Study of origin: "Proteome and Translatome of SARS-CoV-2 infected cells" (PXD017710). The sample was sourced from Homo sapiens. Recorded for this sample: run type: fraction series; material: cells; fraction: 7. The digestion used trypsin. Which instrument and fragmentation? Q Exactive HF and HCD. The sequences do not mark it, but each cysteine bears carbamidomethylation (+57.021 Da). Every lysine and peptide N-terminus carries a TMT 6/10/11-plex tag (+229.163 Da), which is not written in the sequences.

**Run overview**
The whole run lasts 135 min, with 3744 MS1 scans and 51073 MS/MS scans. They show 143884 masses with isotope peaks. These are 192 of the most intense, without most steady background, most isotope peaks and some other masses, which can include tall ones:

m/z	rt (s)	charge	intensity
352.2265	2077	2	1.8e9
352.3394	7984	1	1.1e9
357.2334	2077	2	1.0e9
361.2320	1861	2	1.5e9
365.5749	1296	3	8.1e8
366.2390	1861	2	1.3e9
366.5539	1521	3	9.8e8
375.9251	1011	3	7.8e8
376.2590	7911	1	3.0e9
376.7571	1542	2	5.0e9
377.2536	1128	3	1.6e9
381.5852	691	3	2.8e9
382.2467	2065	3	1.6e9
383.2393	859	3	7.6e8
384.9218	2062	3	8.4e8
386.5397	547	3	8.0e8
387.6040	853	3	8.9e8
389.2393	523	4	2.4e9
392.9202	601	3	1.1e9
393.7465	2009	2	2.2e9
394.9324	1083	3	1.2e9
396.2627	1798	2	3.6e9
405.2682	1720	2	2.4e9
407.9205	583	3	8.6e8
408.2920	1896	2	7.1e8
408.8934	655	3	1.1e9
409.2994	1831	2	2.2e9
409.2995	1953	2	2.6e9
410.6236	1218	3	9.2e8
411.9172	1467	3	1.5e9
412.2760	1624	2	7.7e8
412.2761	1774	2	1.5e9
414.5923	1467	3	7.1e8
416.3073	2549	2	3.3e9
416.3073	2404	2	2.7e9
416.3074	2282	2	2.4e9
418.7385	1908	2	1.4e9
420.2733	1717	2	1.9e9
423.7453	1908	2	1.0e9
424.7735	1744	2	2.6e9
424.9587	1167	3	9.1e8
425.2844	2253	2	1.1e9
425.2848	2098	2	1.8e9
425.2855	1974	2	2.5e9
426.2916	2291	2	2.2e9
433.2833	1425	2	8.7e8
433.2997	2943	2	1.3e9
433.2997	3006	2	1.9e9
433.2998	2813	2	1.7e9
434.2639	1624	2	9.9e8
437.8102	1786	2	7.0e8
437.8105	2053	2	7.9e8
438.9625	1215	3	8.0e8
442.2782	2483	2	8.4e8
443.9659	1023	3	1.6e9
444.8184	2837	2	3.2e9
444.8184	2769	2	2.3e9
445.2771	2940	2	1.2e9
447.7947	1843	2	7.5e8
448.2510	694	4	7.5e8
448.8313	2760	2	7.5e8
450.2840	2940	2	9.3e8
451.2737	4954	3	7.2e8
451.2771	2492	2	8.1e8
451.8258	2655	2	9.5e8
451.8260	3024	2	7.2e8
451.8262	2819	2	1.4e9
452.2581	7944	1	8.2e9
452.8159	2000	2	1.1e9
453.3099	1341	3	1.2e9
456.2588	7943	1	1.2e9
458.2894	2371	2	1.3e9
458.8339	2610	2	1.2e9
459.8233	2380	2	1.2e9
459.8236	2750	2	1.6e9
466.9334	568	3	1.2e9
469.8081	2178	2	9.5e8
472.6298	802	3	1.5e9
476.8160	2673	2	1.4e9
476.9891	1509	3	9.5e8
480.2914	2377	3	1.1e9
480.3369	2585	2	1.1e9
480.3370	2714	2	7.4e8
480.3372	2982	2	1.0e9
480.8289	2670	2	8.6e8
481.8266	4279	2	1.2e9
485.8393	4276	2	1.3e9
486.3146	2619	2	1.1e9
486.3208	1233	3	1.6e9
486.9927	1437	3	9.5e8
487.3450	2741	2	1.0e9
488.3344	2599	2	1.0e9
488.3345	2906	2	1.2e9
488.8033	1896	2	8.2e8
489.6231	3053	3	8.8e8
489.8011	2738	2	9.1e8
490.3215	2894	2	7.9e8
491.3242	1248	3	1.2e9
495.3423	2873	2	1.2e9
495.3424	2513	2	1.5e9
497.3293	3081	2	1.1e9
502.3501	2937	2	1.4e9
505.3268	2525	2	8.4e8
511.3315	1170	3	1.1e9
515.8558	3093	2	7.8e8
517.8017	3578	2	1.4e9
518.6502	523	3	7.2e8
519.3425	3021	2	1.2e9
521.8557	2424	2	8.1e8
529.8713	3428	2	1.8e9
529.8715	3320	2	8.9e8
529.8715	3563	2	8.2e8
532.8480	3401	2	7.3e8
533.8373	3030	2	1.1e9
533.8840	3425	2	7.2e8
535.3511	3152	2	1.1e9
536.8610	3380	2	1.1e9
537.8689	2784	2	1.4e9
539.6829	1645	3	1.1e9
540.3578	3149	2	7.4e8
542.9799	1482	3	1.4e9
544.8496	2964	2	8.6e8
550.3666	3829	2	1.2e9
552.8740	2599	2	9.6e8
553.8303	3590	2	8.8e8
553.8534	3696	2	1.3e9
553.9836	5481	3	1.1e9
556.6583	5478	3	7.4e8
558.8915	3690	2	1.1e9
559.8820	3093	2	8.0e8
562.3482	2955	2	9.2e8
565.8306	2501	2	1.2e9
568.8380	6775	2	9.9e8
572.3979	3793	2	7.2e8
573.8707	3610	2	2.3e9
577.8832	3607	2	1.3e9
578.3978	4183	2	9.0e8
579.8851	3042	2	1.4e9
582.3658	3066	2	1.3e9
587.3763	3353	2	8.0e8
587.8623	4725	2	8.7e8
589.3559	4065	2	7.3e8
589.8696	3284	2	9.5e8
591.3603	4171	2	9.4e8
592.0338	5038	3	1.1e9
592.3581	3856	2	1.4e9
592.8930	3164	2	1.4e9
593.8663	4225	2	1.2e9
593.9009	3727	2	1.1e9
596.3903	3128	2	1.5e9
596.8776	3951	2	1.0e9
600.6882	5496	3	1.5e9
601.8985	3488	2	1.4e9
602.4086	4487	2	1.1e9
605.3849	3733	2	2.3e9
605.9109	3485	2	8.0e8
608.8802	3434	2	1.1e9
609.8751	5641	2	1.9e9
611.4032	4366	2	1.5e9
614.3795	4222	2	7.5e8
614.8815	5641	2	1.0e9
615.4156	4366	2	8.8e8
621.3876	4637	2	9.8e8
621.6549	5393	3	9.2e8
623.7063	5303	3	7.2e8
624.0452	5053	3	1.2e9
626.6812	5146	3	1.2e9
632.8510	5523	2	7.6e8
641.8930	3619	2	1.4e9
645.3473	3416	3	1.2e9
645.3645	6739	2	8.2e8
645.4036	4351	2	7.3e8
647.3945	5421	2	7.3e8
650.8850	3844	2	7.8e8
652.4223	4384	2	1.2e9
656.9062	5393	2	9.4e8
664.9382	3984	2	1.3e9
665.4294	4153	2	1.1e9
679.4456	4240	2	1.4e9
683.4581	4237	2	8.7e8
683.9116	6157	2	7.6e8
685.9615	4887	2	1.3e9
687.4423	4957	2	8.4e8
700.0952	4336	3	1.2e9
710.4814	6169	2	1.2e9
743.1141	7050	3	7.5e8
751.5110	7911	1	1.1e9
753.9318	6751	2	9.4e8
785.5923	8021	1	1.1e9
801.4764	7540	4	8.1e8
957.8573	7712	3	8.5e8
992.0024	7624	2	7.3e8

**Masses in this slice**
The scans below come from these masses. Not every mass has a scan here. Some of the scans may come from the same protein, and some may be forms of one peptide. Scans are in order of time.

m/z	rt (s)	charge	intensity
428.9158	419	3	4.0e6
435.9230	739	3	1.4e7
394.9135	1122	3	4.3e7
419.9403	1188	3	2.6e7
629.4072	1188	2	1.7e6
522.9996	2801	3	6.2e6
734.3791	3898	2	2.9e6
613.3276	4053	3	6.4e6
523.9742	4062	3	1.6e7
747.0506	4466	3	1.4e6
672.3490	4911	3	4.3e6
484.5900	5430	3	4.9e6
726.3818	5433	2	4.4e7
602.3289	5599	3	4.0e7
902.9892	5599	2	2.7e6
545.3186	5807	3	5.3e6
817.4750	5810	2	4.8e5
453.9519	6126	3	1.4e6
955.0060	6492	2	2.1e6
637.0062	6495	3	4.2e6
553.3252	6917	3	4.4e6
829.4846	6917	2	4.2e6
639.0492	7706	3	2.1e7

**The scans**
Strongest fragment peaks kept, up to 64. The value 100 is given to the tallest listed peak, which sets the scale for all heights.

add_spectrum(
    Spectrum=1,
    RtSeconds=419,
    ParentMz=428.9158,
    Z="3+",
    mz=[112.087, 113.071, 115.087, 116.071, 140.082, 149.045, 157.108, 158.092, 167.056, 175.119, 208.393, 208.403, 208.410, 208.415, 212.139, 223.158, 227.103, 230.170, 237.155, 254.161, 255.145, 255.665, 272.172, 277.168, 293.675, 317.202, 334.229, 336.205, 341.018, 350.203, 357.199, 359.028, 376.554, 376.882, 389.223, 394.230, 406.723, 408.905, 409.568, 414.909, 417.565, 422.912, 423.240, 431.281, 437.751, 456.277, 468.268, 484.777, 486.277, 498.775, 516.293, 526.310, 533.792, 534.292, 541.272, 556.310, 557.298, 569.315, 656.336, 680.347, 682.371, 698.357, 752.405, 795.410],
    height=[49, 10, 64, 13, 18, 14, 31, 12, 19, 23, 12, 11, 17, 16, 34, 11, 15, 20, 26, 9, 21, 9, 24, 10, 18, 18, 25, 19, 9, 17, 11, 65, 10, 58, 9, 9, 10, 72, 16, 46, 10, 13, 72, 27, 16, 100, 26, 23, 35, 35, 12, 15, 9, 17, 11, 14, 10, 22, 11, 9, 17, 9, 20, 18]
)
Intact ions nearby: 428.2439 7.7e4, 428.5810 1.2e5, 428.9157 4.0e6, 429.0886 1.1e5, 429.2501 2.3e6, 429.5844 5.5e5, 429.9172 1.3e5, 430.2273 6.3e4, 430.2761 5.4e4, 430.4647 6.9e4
Marked peaks:
175.119,y1
272.172,y2
293.675,y5 2+
406.723,y7 2+
484.777,y8 2+
317.202,b1
237.155,b2 2+
350.203,b4 2+
157.108,y1-H2O
158.092,y1-NH3
254.161,y2-H2O
255.145,y2-NH3
468.268,y4-NH3
569.315,y5-NH3
698.357,y6-NH3
795.410,y7-NH3
456.277,b2-NH3
277.168,b3-NH3 2+
682.371,b4-NH3
498.775,b7-NH3 2+
422.912,precursor-H2O 3+
423.240,precursor-NH3 3+
541.272,internal-PETGR
112.087,imm(R-NH3)
230.170,intact tag
Putative peptide: SRPETGRPR
Certainty: moderate, 65%
Runners-up: something unlisted (very low, 35%)

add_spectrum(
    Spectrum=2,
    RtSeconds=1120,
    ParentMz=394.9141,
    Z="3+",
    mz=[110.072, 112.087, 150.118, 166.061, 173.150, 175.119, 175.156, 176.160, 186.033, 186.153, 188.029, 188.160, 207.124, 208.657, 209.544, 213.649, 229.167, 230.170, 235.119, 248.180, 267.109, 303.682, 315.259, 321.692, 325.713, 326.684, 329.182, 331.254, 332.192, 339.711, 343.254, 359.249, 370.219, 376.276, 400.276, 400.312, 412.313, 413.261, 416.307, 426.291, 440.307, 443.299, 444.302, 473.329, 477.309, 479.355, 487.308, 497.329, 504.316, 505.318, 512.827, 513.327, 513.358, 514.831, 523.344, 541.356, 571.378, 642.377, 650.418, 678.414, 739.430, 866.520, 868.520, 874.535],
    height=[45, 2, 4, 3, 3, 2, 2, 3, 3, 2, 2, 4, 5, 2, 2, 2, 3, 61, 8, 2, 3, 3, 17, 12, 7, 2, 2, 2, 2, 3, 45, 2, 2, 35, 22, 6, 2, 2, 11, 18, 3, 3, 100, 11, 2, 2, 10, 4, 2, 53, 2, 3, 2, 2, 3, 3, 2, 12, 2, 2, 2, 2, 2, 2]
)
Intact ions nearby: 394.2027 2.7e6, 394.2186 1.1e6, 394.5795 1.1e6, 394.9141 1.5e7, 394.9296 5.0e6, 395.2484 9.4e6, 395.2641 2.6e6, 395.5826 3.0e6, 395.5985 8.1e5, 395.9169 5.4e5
Marked peaks:
175.119,y1
444.302,y3
541.356,y4
642.377,b4
739.430,b5
426.291,y3-H2O
523.344,y4-H2O
112.087,imm(R-NH3)
230.170,intact tag
Putative peptide: GVQQPRLR
Certainty: moderate, 65%
Runners-up: something unlisted (very low, 35%)

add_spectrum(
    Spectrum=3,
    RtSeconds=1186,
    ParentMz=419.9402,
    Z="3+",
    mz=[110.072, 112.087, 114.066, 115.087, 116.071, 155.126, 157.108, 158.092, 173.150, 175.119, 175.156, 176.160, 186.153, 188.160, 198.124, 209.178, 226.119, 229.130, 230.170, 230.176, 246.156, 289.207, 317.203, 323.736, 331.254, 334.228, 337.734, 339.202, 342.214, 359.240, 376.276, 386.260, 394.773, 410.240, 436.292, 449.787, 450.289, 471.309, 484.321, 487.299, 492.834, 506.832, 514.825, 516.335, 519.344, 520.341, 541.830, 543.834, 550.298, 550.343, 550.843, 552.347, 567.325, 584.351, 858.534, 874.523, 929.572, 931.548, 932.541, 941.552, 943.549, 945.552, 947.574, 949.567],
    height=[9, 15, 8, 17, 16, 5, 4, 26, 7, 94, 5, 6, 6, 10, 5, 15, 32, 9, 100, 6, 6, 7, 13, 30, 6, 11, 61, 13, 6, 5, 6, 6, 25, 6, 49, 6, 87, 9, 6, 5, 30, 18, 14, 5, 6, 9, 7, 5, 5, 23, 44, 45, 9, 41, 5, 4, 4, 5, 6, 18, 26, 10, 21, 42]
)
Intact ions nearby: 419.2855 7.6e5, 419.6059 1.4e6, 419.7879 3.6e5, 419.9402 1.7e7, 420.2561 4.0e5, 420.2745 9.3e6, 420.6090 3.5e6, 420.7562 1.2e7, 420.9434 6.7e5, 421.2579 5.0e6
Marked peaks:
175.119,y1
246.156,y2
359.240,y3
487.299,y4
584.351,y5
471.309,y6 2+
317.203,b1
337.734,b2 2+
386.260,b3 2+
450.289,b4 2+
506.832,b5 2+
157.108,y1-H2O
158.092,y1-NH3
229.130,y2-NH3
342.214,y3-NH3
567.325,y5-NH3
289.207,a1
339.202,internal-PQL
410.240,internal-PQLA
112.087,imm(R-NH3)
230.170,intact tag
Putative peptide: SKPQLAR
Certainty: very high, 99%

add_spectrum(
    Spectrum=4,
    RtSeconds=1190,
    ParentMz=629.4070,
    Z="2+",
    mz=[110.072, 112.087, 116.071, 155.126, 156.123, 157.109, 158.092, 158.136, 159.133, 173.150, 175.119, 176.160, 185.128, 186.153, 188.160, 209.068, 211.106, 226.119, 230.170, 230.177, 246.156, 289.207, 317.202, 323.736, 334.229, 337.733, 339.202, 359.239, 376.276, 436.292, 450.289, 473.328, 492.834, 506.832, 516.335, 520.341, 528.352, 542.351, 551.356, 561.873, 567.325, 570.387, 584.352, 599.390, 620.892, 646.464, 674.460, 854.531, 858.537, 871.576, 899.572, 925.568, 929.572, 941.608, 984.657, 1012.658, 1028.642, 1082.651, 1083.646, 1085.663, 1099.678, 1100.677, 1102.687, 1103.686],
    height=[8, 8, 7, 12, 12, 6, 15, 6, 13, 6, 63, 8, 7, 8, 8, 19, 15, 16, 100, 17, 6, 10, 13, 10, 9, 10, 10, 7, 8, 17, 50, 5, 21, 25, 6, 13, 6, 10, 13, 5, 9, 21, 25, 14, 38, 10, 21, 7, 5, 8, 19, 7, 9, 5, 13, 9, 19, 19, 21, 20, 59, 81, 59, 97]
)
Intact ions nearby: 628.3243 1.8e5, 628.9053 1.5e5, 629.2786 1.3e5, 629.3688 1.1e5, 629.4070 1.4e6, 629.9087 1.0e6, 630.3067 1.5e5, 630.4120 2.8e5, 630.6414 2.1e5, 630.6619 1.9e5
The same neutral mass as scan 3, at another charge and at about the same time. The peaks in common include scan 3's b1, b4 2+, b5 2+, y1, y2, y3 and y5.
Marked peaks:
175.119,y1
246.156,y2
359.239,y3
584.352,y5
941.608,y6
317.202,b1
674.460,b2
899.572,b4
450.289,b4 2+
1012.658,b5
506.832,b5 2+
542.351,b6 2+
157.109,y1-H2O
158.092,y1-NH3
567.325,y5-NH3
289.207,a1
646.464,a2
871.576,a4
984.657,a5
620.892,precursor-NH3 2+
339.202,internal-PQL
112.087,imm(R-NH3)
230.170,intact tag
Putative peptide: SKPQLAR
Certainty: high, 95%

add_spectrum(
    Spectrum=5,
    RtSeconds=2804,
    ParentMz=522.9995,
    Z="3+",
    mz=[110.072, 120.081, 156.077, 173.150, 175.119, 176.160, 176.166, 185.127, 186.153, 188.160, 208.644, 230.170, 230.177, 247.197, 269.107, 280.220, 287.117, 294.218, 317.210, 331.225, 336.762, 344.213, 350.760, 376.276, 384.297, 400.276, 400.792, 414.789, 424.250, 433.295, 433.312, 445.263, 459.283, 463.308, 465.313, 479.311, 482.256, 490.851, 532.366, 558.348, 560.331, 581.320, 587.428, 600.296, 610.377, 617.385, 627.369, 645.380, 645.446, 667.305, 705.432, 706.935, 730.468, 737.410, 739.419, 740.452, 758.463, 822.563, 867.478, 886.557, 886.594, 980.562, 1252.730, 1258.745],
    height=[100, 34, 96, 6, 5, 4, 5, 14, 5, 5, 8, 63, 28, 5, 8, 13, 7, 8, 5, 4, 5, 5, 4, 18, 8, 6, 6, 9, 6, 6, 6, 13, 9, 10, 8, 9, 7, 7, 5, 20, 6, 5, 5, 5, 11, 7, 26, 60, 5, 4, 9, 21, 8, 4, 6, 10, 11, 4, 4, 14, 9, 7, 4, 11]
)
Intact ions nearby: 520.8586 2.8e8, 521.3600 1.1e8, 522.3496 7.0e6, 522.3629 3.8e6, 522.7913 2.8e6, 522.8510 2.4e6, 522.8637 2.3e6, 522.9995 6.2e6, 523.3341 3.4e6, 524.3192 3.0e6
Marked peaks:
376.276,y1
463.308,y2
610.377,y3
739.419,y4
867.478,y5
980.562,y6
587.428,b1
294.218,b1 2+
350.760,b2 2+
414.789,b3 2+
479.311,b4 2+
120.081,imm(F)
230.170,intact tag
Putative peptide: KLQEFSK
Certainty: high, 90%

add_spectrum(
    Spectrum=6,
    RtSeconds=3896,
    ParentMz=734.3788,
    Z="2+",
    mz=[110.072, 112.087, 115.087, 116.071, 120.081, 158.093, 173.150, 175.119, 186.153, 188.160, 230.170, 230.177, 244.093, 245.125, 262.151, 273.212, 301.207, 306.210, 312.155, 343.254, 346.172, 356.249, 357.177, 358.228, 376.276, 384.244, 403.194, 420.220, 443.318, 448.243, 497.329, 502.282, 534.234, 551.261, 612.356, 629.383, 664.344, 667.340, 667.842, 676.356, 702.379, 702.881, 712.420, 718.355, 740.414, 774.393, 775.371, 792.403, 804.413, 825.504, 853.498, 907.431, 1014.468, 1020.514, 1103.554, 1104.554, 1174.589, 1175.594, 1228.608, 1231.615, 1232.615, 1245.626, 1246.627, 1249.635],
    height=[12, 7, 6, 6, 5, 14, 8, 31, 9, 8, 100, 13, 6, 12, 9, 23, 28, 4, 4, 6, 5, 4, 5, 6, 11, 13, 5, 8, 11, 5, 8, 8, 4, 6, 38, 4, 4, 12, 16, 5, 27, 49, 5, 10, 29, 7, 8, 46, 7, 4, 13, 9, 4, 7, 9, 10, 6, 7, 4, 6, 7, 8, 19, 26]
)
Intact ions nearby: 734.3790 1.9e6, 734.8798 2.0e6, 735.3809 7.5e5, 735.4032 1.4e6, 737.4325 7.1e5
Marked peaks:
175.119,y1
262.151,y2
420.220,y4
551.261,y5
664.344,y6
792.403,y7
907.431,y8
1020.514,y9
301.207,b1
448.243,b2
676.356,b4
804.413,b5
158.093,y1-NH3
245.125,y2-NH3
346.172,y3-NH3
403.194,y4-NH3
534.234,y5-NH3
774.393,y7-H2O
775.371,y7-NH3
1103.554,y10-CH4SO
384.244,b2-CH4SO
497.329,b3-CH4SO
612.356,b4-CH4SO
740.414,b5-CH4SO
853.498,b6-CH4SO
273.212,a1
702.379,precursor-CH4SO 2+
357.177,internal-LDQ
112.087,imm(R-NH3)
230.170,intact tag
1104.554,y10-CH4SO M+1
Putative peptide: AM[+15.9949]LDQLMGTSR
Certainty: very high, 99%

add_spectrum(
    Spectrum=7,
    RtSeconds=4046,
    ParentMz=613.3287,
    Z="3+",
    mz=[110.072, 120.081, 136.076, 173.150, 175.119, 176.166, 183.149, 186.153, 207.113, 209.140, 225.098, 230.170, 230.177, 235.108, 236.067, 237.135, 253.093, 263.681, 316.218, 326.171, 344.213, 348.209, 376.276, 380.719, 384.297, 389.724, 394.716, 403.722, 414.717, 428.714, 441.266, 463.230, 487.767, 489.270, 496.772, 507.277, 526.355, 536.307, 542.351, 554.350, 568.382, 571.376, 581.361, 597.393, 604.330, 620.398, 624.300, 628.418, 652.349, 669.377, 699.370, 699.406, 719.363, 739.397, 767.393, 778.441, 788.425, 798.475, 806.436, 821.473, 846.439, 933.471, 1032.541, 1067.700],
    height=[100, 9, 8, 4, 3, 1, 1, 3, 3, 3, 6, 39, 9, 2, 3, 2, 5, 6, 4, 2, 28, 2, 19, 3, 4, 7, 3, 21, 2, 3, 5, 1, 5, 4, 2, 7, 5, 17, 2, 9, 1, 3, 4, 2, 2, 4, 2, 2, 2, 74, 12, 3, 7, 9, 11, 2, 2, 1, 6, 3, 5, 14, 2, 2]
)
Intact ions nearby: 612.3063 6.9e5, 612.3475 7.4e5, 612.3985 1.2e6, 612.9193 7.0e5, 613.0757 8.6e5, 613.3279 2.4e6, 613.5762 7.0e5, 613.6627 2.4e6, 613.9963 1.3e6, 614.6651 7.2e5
Marked peaks:
376.276,y1
536.307,y2
699.370,y3
846.439,y4
933.471,y5
1032.541,y6
344.213,b1
441.266,b2
554.350,b3
669.377,b4
806.436,b5
403.722,b5 2+
496.772,b7 2+
652.349,b4-NH3
788.425,b5-H2O
394.716,b5-H2O 2+
487.767,b7-H2O 2+
316.218,a1
526.355,a3
778.441,a5
207.113,internal-SF-CO
209.140,internal-HV-CO
225.098,internal-DH-CO
235.108,internal-SF
237.135,internal-HV
253.093,internal-DH
326.171,internal-PID
463.230,internal-PIDH
110.072,imm(H)
120.081,imm(F)
136.076,imm(Y)
230.170,intact tag
Putative peptide: NPIDHVSFYCK
Certainty: very high, 99%

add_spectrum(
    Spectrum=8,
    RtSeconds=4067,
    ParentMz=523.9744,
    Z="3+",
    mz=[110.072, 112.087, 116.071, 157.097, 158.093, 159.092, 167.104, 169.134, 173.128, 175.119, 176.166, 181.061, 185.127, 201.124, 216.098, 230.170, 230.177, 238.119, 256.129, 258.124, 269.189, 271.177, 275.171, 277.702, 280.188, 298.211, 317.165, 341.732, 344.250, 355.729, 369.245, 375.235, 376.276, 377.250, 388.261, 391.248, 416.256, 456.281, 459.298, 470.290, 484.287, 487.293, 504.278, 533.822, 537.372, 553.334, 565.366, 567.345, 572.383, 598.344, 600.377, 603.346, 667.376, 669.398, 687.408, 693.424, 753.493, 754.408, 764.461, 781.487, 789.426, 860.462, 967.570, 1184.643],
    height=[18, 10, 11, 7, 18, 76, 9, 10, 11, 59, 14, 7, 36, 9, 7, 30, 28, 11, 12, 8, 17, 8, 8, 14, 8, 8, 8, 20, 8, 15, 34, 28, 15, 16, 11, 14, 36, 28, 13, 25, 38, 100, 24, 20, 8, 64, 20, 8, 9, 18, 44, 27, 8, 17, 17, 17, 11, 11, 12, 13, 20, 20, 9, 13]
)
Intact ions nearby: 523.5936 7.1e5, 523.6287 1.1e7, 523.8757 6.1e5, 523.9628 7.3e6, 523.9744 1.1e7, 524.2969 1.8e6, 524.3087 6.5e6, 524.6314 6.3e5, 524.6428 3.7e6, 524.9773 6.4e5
Marked peaks:
175.119,y1
375.235,y3
504.278,y4
603.346,y5
789.426,y6
860.462,y7
1184.643,y10
355.729,b4 2+
781.487,b5
391.248,b5 2+
967.570,b6
484.287,b6 2+
533.822,b7 2+
598.344,b8 2+
158.093,y1-NH3
271.177,y2-NH3
565.366,b3-NH3
693.424,b4-NH3
764.461,b5-NH3
753.493,a5
112.087,imm(R-NH3)
159.092,imm(W)
230.170,intact tag
Putative peptide: RPVQAWVESLR
Certainty: very high, 99%

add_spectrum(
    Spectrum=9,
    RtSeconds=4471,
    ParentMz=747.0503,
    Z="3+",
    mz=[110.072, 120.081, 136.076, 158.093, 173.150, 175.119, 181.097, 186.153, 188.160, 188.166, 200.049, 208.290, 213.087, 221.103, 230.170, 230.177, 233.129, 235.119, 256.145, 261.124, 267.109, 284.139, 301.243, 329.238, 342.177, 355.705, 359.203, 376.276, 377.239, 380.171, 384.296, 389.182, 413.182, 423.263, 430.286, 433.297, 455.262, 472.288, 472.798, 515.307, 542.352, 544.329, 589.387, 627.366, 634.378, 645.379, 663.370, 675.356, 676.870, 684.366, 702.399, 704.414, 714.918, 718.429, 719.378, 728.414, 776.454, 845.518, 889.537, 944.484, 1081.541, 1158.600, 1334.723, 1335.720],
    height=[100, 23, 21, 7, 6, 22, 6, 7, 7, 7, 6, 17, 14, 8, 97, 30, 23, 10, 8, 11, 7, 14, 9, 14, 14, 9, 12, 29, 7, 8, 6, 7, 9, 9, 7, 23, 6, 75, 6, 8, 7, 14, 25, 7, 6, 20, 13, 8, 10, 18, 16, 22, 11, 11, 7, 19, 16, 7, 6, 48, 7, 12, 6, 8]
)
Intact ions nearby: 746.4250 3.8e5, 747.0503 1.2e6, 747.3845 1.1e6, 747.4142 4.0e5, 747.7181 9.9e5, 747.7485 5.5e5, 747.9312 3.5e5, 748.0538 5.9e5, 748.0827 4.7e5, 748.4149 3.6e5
Marked peaks:
175.119,y1
359.203,y3
472.288,y4
684.366,y6
944.484,y8
1081.541,y9
329.238,b1
430.286,b2
544.329,b3
645.379,b4
1158.600,b8
158.093,y1-NH3
342.177,y3-NH3
455.262,y4-NH3
627.366,b4-H2O
728.414,b5-H2O
301.243,a1
213.087,internal-PD
233.129,internal-PY-CO
235.119,internal-HP
256.145,internal-PW-CO
261.124,internal-PY
267.109,internal-EH
284.139,internal-PW
413.182,internal-PWE
110.072,imm(H)
136.076,imm(Y)
230.170,intact tag
Putative peptide: VTNTTPWEHPYPDLPSR
Certainty: very high, 99%

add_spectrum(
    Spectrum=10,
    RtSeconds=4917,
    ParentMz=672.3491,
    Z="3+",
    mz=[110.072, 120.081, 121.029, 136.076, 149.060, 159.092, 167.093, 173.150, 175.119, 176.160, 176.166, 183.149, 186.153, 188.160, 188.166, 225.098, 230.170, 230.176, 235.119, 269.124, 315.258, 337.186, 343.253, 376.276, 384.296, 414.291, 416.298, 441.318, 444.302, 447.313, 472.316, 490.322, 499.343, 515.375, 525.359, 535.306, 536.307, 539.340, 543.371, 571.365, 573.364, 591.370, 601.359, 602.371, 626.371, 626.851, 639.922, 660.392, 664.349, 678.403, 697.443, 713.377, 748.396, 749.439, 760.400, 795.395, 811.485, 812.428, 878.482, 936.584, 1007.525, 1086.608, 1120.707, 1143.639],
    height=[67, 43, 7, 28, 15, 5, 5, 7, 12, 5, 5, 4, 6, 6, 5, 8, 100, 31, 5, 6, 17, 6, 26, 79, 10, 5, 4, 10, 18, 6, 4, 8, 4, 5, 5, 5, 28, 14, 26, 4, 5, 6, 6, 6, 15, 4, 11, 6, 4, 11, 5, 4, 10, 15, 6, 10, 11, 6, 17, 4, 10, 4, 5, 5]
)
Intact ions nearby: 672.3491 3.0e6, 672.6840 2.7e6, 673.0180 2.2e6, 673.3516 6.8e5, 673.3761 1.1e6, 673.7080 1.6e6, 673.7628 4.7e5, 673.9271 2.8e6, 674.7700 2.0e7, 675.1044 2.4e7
Marked peaks:
376.276,y1
536.307,y2
337.186,y3 2+
760.400,y4
343.253,b1
490.322,b2
591.370,b3
678.403,b4
749.439,b5
878.482,b6
1007.525,b7
472.316,b2-H2O
573.364,b3-H2O
660.392,b4-H2O
315.258,a1
225.098,internal-SH
110.072,imm(H)
120.081,imm(F)
230.170,intact tag
Putative peptide: LFTSAEETFSHCK
Certainty: very high, 99%

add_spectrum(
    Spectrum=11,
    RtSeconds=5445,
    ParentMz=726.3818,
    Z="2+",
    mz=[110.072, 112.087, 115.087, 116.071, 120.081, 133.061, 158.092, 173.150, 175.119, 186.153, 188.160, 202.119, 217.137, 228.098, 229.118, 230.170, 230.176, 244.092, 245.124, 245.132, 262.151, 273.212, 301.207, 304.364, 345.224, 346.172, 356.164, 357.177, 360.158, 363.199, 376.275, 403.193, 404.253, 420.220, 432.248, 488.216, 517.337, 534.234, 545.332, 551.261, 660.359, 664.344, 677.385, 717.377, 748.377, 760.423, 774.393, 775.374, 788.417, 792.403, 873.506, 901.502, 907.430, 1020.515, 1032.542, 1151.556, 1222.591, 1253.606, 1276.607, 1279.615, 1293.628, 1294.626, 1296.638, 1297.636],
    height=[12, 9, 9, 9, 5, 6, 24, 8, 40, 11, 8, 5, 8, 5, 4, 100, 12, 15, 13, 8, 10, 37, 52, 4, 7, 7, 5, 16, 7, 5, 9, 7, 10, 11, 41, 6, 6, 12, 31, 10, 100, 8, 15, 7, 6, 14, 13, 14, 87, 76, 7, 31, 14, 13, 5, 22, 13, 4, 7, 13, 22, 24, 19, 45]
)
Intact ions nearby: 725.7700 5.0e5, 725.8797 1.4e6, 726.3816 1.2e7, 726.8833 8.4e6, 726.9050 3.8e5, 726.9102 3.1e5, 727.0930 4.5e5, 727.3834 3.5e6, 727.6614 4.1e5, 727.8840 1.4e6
Against scan 6, this peptide measures about 15.99 Da lighter. Recurring here: that scan's y1, y2, y4, y5, y6, y7, y8 and y9. Moved by the same mass: scan 6's b2 to 432.248, b4 to 660.359, b5 to 788.417.
Marked peaks:
175.119,y1
262.151,y2
363.199,y3
420.220,y4
551.261,y5
664.344,y6
792.403,y7
907.430,y8
1020.515,y9
1151.556,y10
301.207,b1
432.248,b2
545.332,b3
660.359,b4
788.417,b5
901.502,b6
1032.542,b7
158.092,y1-NH3
245.124,y2-NH3
346.172,y3-NH3
403.193,y4-NH3
534.234,y5-NH3
774.393,y7-H2O
775.374,y7-NH3
273.212,a1
404.253,a2
517.337,a3
760.423,a5
873.506,a6
717.377,precursor-H2O 2+
217.137,internal-ML-CO
229.118,internal-LD
244.092,internal-DQ
245.132,internal-ML
357.177,internal-LDQ
360.158,internal-MLD
488.216,internal-MLDQ
112.087,imm(R-NH3)
230.170,intact tag
Putative peptide: AMLDQLMGTSR
Certainty: very high, 99%

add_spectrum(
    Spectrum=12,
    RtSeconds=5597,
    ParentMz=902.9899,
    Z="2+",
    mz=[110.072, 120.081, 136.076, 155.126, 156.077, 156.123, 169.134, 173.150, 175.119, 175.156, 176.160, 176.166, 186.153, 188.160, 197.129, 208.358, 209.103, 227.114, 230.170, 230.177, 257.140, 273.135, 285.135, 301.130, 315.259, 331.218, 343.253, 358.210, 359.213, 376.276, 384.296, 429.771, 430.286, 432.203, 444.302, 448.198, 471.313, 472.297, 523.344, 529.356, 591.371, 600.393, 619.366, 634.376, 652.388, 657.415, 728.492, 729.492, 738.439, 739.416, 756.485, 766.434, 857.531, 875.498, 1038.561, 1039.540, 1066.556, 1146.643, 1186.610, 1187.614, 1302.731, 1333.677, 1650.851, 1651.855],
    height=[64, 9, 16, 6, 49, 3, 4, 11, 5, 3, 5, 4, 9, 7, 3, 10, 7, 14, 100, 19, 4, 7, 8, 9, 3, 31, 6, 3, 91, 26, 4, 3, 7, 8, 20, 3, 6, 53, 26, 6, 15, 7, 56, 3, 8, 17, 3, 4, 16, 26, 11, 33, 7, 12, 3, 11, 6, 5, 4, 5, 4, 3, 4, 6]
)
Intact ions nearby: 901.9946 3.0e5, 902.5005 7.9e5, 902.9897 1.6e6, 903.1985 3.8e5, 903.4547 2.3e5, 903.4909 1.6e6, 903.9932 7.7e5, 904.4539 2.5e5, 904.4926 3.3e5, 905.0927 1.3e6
Marked peaks:
376.276,y1
523.344,y2
652.388,y3
739.416,y4
1039.540,y6
1186.610,y7
1333.677,y8
359.213,b1
472.297,b2
619.366,b3
766.434,b4
1066.556,b6
634.376,y3-H2O
331.218,a1
444.302,a2
591.371,a3
738.439,a4
1038.561,a6
257.140,internal-FH-CO
273.135,internal-HY-CO
285.135,internal-FH
301.130,internal-HY
432.203,internal-FFH
448.198,internal-FHY
110.072,imm(H)
120.081,imm(F)
136.076,imm(Y)
230.170,intact tag
1187.614,y7 M+1
Putative peptide: EIFFHYSEFK
Certainty: very high, 99%

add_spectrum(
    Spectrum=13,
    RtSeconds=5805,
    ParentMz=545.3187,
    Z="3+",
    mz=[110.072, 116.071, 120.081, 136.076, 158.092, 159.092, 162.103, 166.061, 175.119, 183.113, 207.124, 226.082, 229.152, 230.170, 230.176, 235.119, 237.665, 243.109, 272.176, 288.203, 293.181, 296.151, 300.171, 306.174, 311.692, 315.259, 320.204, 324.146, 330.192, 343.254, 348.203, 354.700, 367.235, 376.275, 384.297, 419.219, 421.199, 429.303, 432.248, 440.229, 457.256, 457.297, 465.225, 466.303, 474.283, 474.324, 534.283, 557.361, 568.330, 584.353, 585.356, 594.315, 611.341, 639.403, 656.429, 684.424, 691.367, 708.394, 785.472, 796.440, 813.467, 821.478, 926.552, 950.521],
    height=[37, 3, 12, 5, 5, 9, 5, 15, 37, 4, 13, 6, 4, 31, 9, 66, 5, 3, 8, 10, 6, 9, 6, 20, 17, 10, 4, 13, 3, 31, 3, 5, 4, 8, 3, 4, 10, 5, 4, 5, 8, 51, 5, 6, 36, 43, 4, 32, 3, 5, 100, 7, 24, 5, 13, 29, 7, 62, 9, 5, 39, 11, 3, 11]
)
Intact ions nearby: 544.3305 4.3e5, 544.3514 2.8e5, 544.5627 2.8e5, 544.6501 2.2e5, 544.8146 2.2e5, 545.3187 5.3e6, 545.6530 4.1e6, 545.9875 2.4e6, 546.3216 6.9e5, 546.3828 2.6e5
Marked peaks:
175.119,y1
288.203,y2
474.283,y3
611.341,y4
306.174,y4 2+
708.394,y5
354.700,y5 2+
821.478,y6
950.521,y7
343.254,b1
457.297,b2
585.356,b3
684.424,b4
813.467,b5
926.552,b6
158.092,y1-NH3
457.256,y3-NH3
594.315,y4-NH3
691.367,y5-NH3
568.330,b3-NH3
796.440,b5-NH3
315.259,a1
429.303,a2
557.361,a3
656.429,a4
785.472,a5
207.124,internal-PH-CO
235.119,internal-PH
243.109,internal-NQ
272.176,internal-WL-CO
296.151,internal-HW-CO
300.171,internal-WL
324.146,internal-HW
348.203,internal-LPH
421.199,internal-PHW
534.283,internal-LPHW
110.072,imm(H)
159.092,imm(W)
230.170,intact tag
Putative peptide: LNQVELPHWLR
Certainty: very high, 99%

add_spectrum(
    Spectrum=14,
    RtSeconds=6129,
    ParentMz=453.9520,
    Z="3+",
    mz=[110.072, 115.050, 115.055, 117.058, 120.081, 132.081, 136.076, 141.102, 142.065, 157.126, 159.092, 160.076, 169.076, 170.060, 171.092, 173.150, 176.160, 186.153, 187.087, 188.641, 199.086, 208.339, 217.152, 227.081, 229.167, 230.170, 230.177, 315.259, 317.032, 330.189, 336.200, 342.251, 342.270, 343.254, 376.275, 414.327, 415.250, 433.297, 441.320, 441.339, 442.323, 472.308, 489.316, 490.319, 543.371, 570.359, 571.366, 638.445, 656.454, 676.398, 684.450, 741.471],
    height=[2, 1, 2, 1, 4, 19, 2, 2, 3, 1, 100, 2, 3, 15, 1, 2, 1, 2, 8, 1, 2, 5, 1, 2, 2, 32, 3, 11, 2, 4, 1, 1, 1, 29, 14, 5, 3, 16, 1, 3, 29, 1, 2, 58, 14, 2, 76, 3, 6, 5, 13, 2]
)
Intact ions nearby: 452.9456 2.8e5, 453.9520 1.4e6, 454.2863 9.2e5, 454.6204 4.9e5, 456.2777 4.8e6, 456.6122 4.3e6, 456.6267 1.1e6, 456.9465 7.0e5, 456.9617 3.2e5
Marked peaks:
376.275,y1
188.641,y1 2+
433.297,y2
217.152,y2 2+
490.319,y3
676.398,y4
343.254,b1
442.323,b2
571.366,b3
684.450,b4
472.308,y3-H2O
330.189,y4-NH3 2+
315.259,a1
414.327,a2
543.371,a3
656.454,a4
115.050,internal-GG
159.092,imm(W)
230.170,intact tag
Putative peptide: LVELWGGK
Certainty: very high, 99%

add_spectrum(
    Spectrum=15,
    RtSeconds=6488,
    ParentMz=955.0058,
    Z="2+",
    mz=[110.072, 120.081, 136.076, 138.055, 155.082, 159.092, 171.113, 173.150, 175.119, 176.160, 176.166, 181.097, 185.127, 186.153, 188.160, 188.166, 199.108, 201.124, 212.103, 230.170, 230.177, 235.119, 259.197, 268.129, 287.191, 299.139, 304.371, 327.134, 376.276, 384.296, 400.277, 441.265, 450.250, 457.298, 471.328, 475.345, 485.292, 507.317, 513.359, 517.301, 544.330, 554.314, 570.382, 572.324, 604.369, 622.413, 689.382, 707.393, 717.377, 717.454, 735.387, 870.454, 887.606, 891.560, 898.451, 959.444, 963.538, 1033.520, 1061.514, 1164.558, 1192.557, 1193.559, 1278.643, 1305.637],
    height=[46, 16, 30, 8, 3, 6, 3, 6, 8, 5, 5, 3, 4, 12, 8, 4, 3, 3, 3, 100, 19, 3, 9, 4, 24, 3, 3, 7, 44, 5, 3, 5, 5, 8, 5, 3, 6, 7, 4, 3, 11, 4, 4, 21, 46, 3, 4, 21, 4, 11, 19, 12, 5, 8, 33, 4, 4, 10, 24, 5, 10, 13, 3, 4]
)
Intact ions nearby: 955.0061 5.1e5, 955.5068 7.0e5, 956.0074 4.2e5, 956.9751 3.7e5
Marked peaks:
376.276,y1
507.317,y2
604.369,y3
717.454,y4
287.191,b1
485.292,b3
572.324,b4
735.387,b5
898.451,b6
1061.514,b7
1192.557,b8
1305.637,b9
554.314,b4-H2O
717.377,b5-H2O
259.197,a1
457.298,a3
544.330,a4
707.393,a5
870.454,a6
1033.520,a7
1164.558,a8
171.113,internal-PT-CO
181.097,internal-PT-H2O
199.108,internal-PT
299.139,internal-YY-CO
327.134,internal-YY
136.076,imm(Y)
230.170,intact tag
1193.559,b8 M+1
Putative peptide: GPTSYYYMLPMK
Certainty: very high, 99%

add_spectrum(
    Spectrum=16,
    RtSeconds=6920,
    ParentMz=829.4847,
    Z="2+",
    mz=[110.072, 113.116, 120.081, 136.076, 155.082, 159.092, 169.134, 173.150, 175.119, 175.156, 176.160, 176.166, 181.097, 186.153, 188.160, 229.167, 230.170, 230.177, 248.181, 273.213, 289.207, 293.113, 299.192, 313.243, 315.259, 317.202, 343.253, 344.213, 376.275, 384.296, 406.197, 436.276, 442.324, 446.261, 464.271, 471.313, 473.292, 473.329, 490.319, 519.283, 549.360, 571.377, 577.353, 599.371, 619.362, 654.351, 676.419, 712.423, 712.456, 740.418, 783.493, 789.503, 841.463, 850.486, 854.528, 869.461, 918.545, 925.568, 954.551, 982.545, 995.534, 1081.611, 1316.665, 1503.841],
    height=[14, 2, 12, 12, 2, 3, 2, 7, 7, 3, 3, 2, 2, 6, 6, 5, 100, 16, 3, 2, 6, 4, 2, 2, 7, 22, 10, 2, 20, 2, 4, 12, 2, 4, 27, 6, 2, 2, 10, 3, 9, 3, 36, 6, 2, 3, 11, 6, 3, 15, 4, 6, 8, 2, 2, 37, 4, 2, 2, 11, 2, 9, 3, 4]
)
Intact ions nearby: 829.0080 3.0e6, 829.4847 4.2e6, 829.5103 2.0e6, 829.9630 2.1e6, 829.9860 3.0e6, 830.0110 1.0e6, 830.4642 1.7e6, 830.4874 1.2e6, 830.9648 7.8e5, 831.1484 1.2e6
Marked peaks:
376.275,y1
490.319,y2
676.419,y4
789.503,y5
918.545,y6
317.202,b1
464.271,b2
577.353,b3
740.418,b4
869.461,b5
982.545,b6
1081.611,b7
473.292,y2-NH3
446.261,b2-H2O
289.207,a1
436.276,a2
549.360,a3
712.423,a4
841.463,a5
954.551,a6
293.113,internal-YE
406.197,internal-LYE
519.283,internal-LYEI
120.081,imm(F)
136.076,imm(Y)
230.170,intact tag
Putative peptide: SFLYEIVSNK
Certainty: very high, 99%
Probably mixed in: LQQIAAALENK/2 at m/z 829.01, with b2 471.313, b3 599.371, y3 619.362, b4 712.456, b5 783.493, b6 854.528, b7 925.568

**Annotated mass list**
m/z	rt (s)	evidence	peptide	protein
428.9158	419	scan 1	SRPETGRPR (uncertain)	-
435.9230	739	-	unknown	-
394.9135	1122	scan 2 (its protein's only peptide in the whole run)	GVQQPRLR (uncertain)	ADAMTSL1, if the peptide is right (rests on one peptide)
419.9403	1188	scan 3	SKPQLAR	MBD3 (or a close relative)
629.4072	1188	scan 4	SKPQLAR	MBD3 (or a close relative)
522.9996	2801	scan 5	KLQEFSK	TRIM16 (or a close relative)
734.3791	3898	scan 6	AM[+15.9949]LDQLMGTSR	LUC7L2
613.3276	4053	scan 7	NPIDHVSFYCK	SAMHD1
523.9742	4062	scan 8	RPVQAWVESLR	MRPL4
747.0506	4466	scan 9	VTNTTPWEHPYPDLPSR	TRIM16 (or a close relative)
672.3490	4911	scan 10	LFTSAEETFSHCK	PRMT3
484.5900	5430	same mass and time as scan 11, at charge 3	AMLDQLMGTSR	LUC7L2
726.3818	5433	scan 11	AMLDQLMGTSR	LUC7L2
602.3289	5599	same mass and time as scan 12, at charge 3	EIFFHYSEFK	CSDE1
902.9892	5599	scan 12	EIFFHYSEFK	CSDE1
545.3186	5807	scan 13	LNQVELPHWLR	PISD
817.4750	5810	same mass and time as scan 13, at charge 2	LNQVELPHWLR	PISD
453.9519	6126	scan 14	LVELWGGK	XPOT
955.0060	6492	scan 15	GPTSYYYMLPMK	MRPL4
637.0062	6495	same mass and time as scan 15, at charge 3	GPTSYYYMLPMK	MRPL4
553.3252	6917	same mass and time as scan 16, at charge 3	SFLYEIVSNK	SAMHD1
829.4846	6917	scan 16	SFLYEIVSNK	SAMHD1
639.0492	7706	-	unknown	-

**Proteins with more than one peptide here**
- Scans 5 and 9: 2 peptides of Tripartite motif-containing protein 16 (TRIM16, O95361). These scans cover residues 331-337 and 395-411 of its 564 residues. Each could also come from a close relative.
- Scans 7 and 16: 2 peptides of Deoxynucleoside triphosphate triphosphohydrolase SAMHD1 (SAMHD1, Q9Y3Z3). These scans cover residues 295-304 and 513-523 of its 626 residues.
- Scans 8 and 15: 2 peptides of Large ribosomal subunit protein uL4m (MRPL4, Q9BYD3). These scans cover residues 60-70 and 157-168 of its 311 residues.